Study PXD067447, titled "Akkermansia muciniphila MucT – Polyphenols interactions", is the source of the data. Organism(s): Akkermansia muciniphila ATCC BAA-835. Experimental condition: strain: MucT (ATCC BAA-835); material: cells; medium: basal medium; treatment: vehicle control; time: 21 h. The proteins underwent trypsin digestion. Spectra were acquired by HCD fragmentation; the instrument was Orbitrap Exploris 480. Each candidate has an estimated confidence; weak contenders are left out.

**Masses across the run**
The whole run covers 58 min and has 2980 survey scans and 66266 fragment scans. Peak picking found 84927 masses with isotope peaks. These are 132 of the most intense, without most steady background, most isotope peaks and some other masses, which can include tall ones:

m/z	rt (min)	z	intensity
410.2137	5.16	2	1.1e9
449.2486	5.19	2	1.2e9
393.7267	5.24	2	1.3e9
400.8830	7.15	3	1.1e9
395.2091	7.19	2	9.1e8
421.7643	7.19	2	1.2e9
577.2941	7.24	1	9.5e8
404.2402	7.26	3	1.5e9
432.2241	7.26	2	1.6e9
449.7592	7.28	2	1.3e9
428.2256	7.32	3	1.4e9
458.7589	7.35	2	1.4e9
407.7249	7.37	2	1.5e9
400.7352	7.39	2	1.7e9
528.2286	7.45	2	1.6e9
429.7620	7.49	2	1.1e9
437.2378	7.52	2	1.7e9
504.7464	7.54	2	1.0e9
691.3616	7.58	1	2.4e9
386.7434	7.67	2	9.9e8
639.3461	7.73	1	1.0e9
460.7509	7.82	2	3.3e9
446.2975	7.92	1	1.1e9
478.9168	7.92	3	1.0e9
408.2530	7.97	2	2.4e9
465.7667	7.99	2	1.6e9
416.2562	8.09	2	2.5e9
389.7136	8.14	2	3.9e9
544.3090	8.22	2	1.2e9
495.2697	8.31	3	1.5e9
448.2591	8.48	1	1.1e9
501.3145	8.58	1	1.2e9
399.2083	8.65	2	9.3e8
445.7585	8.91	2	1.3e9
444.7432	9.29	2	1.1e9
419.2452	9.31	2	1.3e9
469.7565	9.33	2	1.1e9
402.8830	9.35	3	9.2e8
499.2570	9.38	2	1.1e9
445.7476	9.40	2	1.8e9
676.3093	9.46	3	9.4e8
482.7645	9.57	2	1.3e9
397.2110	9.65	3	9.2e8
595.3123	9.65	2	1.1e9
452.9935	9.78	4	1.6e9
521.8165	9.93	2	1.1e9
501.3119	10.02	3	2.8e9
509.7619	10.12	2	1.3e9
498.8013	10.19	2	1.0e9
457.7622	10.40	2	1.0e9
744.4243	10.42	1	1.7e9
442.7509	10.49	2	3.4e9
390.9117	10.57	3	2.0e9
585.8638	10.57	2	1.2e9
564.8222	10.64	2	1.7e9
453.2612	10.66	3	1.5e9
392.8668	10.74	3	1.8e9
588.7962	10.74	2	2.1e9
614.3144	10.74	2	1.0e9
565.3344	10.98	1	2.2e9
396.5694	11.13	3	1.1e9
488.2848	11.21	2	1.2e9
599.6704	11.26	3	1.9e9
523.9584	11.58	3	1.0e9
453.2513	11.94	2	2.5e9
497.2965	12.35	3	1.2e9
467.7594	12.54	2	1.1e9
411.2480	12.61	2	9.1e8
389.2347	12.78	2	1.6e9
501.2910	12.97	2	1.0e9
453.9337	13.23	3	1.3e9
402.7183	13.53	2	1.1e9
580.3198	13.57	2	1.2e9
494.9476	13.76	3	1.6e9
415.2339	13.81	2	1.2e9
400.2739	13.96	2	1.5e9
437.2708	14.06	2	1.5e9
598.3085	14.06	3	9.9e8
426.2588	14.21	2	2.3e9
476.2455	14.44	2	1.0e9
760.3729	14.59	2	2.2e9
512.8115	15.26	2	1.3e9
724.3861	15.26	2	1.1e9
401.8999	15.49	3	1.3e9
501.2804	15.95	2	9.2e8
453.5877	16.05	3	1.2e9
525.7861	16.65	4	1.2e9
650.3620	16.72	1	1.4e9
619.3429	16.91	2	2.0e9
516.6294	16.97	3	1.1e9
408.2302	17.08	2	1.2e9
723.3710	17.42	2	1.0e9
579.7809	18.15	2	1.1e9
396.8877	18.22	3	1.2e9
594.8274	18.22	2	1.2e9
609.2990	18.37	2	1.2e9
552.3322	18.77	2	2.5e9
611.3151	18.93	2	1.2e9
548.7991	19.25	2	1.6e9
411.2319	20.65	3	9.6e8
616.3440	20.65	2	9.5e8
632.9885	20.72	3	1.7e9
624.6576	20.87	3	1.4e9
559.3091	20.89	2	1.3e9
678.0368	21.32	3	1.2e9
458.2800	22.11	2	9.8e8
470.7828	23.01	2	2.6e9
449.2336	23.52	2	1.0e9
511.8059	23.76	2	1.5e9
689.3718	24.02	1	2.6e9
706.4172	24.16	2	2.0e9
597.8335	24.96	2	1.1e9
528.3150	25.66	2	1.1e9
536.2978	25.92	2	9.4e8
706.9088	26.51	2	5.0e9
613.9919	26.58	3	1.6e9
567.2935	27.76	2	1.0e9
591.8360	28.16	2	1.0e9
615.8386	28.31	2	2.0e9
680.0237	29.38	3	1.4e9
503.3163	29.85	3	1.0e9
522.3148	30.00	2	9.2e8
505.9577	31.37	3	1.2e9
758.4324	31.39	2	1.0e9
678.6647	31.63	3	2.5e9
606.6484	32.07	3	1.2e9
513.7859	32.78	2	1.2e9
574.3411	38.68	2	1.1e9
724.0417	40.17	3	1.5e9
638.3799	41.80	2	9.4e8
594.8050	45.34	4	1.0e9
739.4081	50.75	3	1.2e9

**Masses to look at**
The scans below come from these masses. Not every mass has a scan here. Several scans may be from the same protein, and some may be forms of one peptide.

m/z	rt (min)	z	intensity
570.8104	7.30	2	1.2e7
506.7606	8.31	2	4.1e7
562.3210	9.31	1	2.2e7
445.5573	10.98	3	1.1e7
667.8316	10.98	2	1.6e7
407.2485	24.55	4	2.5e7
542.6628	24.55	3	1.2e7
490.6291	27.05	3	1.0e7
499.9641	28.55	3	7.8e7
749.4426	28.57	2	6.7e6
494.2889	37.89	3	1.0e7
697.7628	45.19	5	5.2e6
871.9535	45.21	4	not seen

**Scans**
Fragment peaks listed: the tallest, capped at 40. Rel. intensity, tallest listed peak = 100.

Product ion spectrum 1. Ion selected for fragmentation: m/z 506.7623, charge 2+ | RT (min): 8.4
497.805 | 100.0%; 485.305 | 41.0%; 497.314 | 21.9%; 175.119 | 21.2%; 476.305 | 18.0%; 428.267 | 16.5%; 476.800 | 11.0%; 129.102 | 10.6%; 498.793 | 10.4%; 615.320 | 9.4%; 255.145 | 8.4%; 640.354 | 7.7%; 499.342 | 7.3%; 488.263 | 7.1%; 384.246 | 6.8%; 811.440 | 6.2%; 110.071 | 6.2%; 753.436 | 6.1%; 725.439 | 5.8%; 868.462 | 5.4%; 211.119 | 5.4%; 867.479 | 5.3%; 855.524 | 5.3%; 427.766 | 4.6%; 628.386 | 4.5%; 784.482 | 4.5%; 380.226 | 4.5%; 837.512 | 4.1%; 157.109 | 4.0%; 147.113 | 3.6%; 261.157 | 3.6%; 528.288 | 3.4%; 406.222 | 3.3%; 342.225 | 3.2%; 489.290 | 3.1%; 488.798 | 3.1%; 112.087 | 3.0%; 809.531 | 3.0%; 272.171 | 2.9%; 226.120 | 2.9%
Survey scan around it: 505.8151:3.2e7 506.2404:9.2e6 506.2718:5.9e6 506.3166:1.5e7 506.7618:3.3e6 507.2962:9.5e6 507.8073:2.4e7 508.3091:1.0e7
Best candidate: NSPVSPQQR (0.90)
Labelled peaks: imm. R-17 (112.087) | y1-18 (157.109) | y1 (175.119) | y7^2 (406.222) | y4 (528.288) | y5 (615.320) | y7 (811.440)

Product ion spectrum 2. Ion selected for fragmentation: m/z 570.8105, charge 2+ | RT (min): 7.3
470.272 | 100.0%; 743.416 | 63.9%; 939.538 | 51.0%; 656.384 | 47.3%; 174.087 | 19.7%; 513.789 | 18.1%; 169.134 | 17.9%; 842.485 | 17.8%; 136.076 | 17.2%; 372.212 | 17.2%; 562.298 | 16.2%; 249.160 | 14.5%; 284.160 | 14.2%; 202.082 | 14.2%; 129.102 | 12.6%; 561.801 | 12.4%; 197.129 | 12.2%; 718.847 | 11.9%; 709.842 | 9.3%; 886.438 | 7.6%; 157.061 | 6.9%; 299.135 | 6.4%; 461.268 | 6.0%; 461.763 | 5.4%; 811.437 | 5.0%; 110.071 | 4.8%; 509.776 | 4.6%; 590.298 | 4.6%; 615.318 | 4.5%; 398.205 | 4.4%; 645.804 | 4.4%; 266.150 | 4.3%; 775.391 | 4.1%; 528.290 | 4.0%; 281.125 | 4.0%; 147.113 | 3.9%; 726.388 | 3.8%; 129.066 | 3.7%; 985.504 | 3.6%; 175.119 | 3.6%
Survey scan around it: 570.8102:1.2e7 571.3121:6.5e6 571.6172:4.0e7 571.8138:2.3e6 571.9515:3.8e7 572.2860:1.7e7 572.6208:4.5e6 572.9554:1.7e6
Relative to scan 1, this peptide measures about 128.10 Da heavier. Shifted by that mass, divided by the ion's charge: that scan's y4 to 656.384 (y5 here), y5 to 743.416 (y6 here), y7 to 939.538 (y8 here), y7^2 to 470.272 (y8^2 here).
Best candidate: NSPVSPQQRK (0.99)
Labelled peaks: y1-18 (129.102) | y1 (147.113) | int(PV-28) (169.134) | a2 (174.087) | int(PV) (197.129) | b2 (202.082) | int(SPV-18) (266.150) | b3-18 (281.125) | int(SPV) (284.160) | b3 (299.135) | y6^2 (372.212) | b4 (398.205) | y8-18^2 (461.268) | y8-17^2 (461.763) | y8^2 (470.272) | y9^2 (513.789) | parent-18^2 (561.801) | parent-17^2 (562.298) | y5 (656.384) | y6-17 (726.388) | y6 (743.416) | y7 (842.485) | y8 (939.538)

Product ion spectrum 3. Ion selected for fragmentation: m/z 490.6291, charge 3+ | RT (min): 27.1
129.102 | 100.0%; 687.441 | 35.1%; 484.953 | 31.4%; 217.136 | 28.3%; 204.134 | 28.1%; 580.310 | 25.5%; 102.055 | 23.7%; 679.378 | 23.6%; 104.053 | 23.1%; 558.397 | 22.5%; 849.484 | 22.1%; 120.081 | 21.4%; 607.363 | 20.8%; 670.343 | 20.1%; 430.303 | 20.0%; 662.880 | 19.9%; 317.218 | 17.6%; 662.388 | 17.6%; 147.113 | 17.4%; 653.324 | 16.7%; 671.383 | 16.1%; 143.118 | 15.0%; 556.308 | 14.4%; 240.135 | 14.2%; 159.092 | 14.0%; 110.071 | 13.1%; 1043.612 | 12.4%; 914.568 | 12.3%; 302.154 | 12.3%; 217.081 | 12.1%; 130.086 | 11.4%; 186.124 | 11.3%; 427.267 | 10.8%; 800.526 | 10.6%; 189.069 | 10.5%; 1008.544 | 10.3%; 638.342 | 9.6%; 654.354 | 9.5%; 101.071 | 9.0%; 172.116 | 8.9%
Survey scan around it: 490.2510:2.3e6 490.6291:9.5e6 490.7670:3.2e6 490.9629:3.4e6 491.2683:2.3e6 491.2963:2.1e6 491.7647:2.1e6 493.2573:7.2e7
Best candidate: KQAVENLEKLLGK (0.99)
Labelled peaks: imm. Q (101.071) | imm. E (102.055) | b2-18^2 (120.081) | y1-18 (129.102) | y1-17 (130.086) | y1 (147.113) | y2-18 (186.124) | y2 (204.134) | b2-17 (240.135) | y3 (317.218) | b4 (427.267) | y4 (430.303) | parent-17^3 (484.953) | b5 (556.308) | y5 (558.397) | y11^2 (607.363) | b6-17 (653.324) | b12^2 (662.388) | y12-17^2 (662.880) | y6 (687.441) | y7 (800.526) | y8 (914.568) | y9 (1043.612)
Looks chimeric with: MGLVFANTK (2+), giving b2 (189.069) | b3 (302.154) | y5 (580.310) | y6 (679.378) | y8 (849.484)

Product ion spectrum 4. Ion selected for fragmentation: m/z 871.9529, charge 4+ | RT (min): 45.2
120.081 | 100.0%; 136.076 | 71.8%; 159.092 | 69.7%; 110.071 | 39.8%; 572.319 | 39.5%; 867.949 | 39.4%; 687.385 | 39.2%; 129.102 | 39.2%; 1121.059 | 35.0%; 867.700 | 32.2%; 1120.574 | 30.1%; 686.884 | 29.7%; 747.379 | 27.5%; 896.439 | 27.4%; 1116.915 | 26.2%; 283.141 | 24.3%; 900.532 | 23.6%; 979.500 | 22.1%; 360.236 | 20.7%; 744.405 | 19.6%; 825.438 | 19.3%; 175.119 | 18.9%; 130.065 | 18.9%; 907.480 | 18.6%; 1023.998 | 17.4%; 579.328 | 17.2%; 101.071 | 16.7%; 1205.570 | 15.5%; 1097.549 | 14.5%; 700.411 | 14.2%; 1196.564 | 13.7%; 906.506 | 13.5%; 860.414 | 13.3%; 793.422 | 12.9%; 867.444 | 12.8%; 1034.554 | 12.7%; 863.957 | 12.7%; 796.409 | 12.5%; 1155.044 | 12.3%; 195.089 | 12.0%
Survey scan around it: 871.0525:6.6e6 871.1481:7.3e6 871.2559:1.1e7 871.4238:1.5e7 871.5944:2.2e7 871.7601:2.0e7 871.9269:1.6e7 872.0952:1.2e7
Best candidate: HGANPHFLRDAALLYQSACHTFKLVDGAYIR (0.60); anything else (0.40)
Labelled peaks: imm. Q (101.071) | imm. H (110.071) | imm. F (120.081) | imm. Y (136.076) | y1 (175.119) | b2 (195.089) | int(ANP) (283.141) | y5 (579.328) | y7 (793.422) | b23^3 (860.414) | parent-18^4 (867.444) | parent-17^4 (867.700) | parent-17^4 isotope (867.949) | y16-17^2 (896.439) | y8 (906.506) | y29^3 (1097.549)

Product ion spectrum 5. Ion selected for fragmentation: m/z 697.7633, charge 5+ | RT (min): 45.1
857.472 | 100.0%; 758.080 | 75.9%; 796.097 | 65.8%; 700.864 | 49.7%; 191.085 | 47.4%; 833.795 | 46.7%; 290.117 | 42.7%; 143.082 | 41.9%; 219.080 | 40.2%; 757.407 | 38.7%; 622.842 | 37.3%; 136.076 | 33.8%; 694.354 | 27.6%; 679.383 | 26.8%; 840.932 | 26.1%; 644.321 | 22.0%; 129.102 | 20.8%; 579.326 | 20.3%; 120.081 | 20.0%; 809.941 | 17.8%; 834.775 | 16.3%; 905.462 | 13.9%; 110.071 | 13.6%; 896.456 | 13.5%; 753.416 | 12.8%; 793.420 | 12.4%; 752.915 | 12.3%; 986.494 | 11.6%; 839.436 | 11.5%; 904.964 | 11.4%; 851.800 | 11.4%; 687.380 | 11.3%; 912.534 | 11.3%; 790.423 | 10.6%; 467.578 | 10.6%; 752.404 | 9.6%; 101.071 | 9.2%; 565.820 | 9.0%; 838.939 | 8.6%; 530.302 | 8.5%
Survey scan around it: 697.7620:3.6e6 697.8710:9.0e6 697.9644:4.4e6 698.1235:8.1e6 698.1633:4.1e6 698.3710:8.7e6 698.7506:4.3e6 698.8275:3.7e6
Best candidate: HGANPHFLRDAALLYQSACHTFKLVDGAYIR (0.90)
Labelled peaks: imm. Q (101.071) | imm. H (110.071) | imm. F (120.081) | imm. Y (136.076) | b13^3 (467.578) | y5 (579.326) | b12^2 (644.321) | y6 (694.354) | b13^2 (700.864) | b14^2 (757.407) | y7 (793.420) | b15^2 (838.939) | b15^2 isotope (839.436) | y15^2 (840.932) | y16-17^2 (896.456) | y16^2 (904.964) | y16^2 isotope (905.462) | y17^2 (986.494)

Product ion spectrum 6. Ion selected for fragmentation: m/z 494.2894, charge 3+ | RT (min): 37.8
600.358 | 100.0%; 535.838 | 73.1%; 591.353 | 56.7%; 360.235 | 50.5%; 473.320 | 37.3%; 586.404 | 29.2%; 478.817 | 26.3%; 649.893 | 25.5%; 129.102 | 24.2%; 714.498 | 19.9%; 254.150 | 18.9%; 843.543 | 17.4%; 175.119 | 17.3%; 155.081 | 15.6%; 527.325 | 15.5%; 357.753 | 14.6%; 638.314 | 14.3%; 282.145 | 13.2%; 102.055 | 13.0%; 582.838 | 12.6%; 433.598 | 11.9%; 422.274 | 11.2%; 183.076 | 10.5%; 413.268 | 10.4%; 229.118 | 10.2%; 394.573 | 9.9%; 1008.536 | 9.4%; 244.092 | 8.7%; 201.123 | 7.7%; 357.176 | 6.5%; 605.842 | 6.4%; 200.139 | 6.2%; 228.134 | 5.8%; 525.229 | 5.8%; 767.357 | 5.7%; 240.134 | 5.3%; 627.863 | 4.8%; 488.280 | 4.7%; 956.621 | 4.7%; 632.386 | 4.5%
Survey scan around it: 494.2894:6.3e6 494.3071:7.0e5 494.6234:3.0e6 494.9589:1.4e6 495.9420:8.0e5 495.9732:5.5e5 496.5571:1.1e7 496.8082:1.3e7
Best candidate: [-17.0265]-QAVENLEKLLGKR (0.99)
Labelled peaks: imm. E (102.055) | a2 (155.081) | y1 (175.119) | b2 (183.076) | int(NL-28) (200.139) | int(VE-28) (201.123) | int(NL) (228.134) | int(VE) (229.118) | int(EN) (244.092) | a3 (254.150) | b3 (282.145) | int(ENL) (357.176) | y6^2 (357.753) | y3 (360.235) | y7-18^2 (413.268) | y7^2 (422.274) | y11^3 (433.598) | y4 (473.320) | y8^2 (478.817) | parent-18^3 (488.280) | b5 (525.229) | y9-17^2 (527.325) | y9^2 (535.838) | y5 (586.404) | y10-18^2 (591.353) | y10^2 (600.358) | b6 (638.314) | y11^2 (649.893) | y6 (714.498) | b7 (767.357) | y7 (843.543) | y8 (956.621) | b9 (1008.536)

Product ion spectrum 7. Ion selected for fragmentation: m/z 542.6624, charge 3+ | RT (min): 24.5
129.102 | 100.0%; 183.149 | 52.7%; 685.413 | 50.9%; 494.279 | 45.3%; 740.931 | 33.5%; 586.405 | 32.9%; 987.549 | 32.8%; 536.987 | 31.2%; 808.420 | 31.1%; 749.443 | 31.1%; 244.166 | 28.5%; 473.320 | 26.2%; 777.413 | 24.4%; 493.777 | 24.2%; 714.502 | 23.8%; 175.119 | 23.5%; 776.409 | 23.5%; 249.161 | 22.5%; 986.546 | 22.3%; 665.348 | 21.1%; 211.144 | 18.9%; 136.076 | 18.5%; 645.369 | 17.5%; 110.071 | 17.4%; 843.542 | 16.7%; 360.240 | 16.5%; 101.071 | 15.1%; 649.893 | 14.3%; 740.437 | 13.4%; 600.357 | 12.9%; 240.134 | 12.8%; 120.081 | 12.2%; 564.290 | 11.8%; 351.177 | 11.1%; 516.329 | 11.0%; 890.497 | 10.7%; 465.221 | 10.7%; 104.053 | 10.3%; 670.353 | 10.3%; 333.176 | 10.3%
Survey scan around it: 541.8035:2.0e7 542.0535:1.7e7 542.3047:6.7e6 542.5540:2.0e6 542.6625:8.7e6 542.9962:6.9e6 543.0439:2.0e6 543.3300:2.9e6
Relative to scan 3, this peptide measures about 156.10 Da heavier. Moved by the same mass, divided by the ion's charge: that scan's y3 to 473.320 (y4 here), y4 to 586.405 (y5 here), y5 to 714.502 (y6 here), y6 to 843.542 (y7 here), y11^2 to 685.413 (y12^2 here).
Best candidate: KQAVENLEKLLGKR (0.99)
Labelled peaks: imm. Q (101.071) | b2-18^2 (120.081) | y1 (175.119) | b2-17 (240.134) | y4 (473.320) | parent-17^3 (536.987) | y5 (586.405) | y10^2 (600.357) | y11^2 (649.893) | b6 (670.353) | y12^2 (685.413) | y6 (714.502) | y13-18^2 (740.437) | y13-17^2 (740.931) | y13^2 (749.443) | y7 (843.542)
Looks chimeric with: VNHNVFKQPIPLMENVKR (4+), giving b3 (351.177) | b4 (465.221) | y4 (516.329) | b5 (564.290) | y5 (645.369) | y6 (776.409) | y8 (986.546)

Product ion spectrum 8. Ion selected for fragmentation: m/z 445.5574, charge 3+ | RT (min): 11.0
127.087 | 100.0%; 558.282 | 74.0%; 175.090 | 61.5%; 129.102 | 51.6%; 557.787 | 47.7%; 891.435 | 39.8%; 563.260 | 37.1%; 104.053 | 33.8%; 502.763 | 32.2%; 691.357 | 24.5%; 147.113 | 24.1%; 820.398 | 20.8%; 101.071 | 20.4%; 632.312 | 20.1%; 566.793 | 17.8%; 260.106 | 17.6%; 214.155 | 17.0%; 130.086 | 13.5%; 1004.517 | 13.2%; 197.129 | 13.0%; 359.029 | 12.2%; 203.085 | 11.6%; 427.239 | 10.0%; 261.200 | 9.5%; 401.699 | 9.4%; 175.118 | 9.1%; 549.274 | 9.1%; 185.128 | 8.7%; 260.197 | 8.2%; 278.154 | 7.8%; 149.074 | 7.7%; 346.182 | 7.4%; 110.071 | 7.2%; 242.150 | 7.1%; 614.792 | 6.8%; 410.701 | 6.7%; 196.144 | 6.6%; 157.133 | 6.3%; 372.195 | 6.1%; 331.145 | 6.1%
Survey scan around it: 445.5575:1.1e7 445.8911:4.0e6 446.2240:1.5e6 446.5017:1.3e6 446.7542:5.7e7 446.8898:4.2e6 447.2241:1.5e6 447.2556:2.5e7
Best candidate: AMQLAEKGNNMK (0.99)
Labelled peaks: imm. Q (101.071) | imm. M (104.053) | y1-18 (129.102) | y1-17 (130.086) | y1 (147.113) | int(LA-28) (157.133) | a2 (175.090) | int(LA) (185.128) | b2 (203.085) | int(QL-28) (214.155) | int(QL) (242.150) | int(MQ) (260.106) | y2 (278.154) | b3 (331.145) | y6^2 (346.182) | y7-18^2 (401.699) | y7^2 (410.701) | y9^2 (502.763) | y10-18^2 (557.787) | y10-17^2 (558.282) | y5 (563.260) | y10^2 (566.793) | y11^2 (632.312) | y6 (691.357) | y7 (820.398) | y8 (891.435) | y9 (1004.517)

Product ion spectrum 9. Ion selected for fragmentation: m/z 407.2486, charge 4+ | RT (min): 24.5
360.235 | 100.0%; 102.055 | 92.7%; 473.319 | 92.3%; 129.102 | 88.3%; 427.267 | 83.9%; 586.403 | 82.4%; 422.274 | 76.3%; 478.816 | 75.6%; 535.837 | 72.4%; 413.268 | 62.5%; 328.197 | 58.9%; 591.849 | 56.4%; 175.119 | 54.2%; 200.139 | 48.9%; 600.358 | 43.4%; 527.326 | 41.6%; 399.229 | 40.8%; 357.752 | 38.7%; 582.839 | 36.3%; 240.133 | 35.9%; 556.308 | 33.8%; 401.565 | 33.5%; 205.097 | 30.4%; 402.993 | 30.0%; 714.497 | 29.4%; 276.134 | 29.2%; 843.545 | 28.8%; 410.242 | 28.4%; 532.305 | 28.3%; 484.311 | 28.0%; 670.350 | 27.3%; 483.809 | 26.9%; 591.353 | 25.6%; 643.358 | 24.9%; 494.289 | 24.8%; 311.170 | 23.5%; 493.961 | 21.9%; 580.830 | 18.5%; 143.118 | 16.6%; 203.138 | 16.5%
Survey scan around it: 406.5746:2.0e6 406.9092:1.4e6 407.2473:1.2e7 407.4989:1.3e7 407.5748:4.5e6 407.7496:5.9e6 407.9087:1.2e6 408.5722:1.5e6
Same neutral mass as scan 7, at another charge and at about the same time. Shared peaks include that scan's b6, y1, y4, y5, y6, y7 and y10^2.
Best candidate: KQAVENLEKLLGKR (0.99)
Labelled peaks: imm. E (102.055) | y1 (175.119) | b2-17 (240.133) | b3-17 (311.170) | b3 (328.197) | y6^2 (357.752) | y3 (360.235) | parent-17^4 (402.993) | b4-17 (410.242) | y7-18^2 (413.268) | y7^2 (422.274) | b4 (427.267) | y4 (473.319) | y8^2 (478.816) | int(LEKL) (484.311) | y9-17^2 (527.326) | y9^2 (535.837) | b5 (556.308) | y5 (586.403) | y10-18^2 (591.353) | y10-17^2 (591.849) | y10^2 (600.358) | b6 (670.350) | y6 (714.497) | y7 (843.545)

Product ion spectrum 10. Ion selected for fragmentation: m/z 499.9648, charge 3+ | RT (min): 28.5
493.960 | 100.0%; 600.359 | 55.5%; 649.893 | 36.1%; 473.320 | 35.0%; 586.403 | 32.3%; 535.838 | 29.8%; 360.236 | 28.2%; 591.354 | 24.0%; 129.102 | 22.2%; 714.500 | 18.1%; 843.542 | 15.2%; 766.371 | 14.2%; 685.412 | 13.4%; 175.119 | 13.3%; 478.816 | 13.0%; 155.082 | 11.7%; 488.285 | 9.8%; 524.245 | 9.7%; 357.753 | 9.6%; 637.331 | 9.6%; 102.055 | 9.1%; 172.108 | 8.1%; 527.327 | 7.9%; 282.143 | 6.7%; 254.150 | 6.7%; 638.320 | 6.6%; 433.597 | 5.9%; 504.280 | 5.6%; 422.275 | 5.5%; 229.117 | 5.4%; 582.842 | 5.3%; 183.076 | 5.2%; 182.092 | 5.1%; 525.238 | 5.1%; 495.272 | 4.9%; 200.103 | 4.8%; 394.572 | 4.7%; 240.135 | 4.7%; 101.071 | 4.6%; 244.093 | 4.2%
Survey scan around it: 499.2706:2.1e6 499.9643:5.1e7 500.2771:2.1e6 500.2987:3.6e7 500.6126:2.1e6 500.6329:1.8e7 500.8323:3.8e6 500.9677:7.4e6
Against scan 6, this peptide measures about 17.03 Da heavier. Shared peaks include that scan's y6^2, y7, y7^2, y8^2, y9^2, y10^2, y11^2 and y11^3. Shifted by that mass: scan 6's b2 to 200.103.
Best candidate: QAVENLEKLLGKR (0.99)
Labelled peaks: a1 (101.071) | imm. E (102.055) | a2 (172.108) | y1 (175.119) | b2-18 (182.092) | b2-17 (183.076) | b2 (200.103) | int(VE) (229.117) | int(EN) (244.093) | b3-17 (282.143) | y6^2 (357.753) | y3 (360.236) | y7^2 (422.275) | y11^3 (433.597) | y4 (473.320) | y8^2 (478.816) | parent-18^3 (493.960) | b9-18^2 (504.280) | b5-18 (524.245) | y9-17^2 (527.327) | y9^2 (535.838) | y5 (586.403) | y10-18^2 (591.354) | y10^2 (600.359) | b6-18 (637.331) | b6-17 (638.320) | y11^2 (649.893) | y12^2 (685.412) | y6 (714.500) | b7-18 (766.371) | y7 (843.542)

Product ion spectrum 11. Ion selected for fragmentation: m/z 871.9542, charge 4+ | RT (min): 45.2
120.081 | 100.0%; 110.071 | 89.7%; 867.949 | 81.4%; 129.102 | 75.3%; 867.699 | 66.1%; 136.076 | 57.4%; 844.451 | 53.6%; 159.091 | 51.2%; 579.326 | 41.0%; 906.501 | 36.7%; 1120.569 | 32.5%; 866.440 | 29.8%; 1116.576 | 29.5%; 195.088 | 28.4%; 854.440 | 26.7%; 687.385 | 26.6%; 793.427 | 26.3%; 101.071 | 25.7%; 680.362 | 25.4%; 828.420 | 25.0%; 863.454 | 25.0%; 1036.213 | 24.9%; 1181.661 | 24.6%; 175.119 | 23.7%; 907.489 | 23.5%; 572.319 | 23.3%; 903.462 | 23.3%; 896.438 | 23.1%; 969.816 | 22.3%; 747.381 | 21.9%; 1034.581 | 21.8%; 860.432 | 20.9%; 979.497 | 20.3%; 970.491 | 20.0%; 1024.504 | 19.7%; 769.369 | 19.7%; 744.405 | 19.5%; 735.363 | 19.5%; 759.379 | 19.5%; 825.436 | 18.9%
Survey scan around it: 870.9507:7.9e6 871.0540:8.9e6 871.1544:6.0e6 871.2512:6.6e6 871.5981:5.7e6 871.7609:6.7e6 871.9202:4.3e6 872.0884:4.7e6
Best candidate: HGANPHFLRDAALLYQSACHTFKLVDGAYIR (0.90)
Labelled peaks: imm. Q (101.071) | imm. H (110.071) | imm. F (120.081) | imm. Y (136.076) | y1 (175.119) | b2 (195.088) | y5 (579.326) | y7 (793.427) | b23^3 (860.432) | parent-17^4 (867.699) | parent-17^4 isotope (867.949) | y16-17^2 (896.438) | y8 (906.501) | b19-18^2 (1024.504) | y30^3 (1116.576) | y10 (1181.661)

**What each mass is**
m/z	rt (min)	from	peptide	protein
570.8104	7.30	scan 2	NSPVSPQQRK	Alpha-2-macroglobulin domain protein (B2ULJ9)
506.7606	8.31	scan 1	NSPVSPQQR	Alpha-2-macroglobulin domain protein (B2ULJ9)
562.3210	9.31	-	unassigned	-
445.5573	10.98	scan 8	AMQLAEKGNNMK	Alpha-2-macroglobulin domain protein (B2ULJ9)
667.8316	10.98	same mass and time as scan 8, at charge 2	AMQLAEKGNNMK	Alpha-2-macroglobulin domain protein (B2ULJ9)
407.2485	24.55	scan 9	KQAVENLEKLLGKR	Alpha-2-macroglobulin domain protein (B2ULJ9)
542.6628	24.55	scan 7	KQAVENLEKLLGKR	Alpha-2-macroglobulin domain protein (B2ULJ9)
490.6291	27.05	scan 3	KQAVENLEKLLGK	Alpha-2-macroglobulin domain protein (B2ULJ9)
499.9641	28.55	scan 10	QAVENLEKLLGKR	Alpha-2-macroglobulin domain protein (B2ULJ9)
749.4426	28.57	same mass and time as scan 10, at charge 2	QAVENLEKLLGKR	Alpha-2-macroglobulin domain protein (B2ULJ9)
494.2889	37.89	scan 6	[-17.0265]-QAVENLEKLLGKR	Alpha-2-macroglobulin domain protein (B2ULJ9)
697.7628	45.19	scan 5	HGANPHFLRDAALLYQSACHTFKLVDGAYIR	Alpha-2-macroglobulin domain protein (B2ULJ9)
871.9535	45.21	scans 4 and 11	HGANPHFLRDAALLYQSACHTFKLVDGAYIR	Alpha-2-macroglobulin domain protein (B2ULJ9)

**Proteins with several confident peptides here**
- Scans 1, 2, 3, 5, 6, 7, 8, 9, 10 and 11: 7 peptides of Alpha-2-macroglobulin domain protein (Amuc_1565, B2ULJ9). These scans cover residues 39-61, 116-146 and 172-183 of its 2125 residues. Scan 4 may belong here too.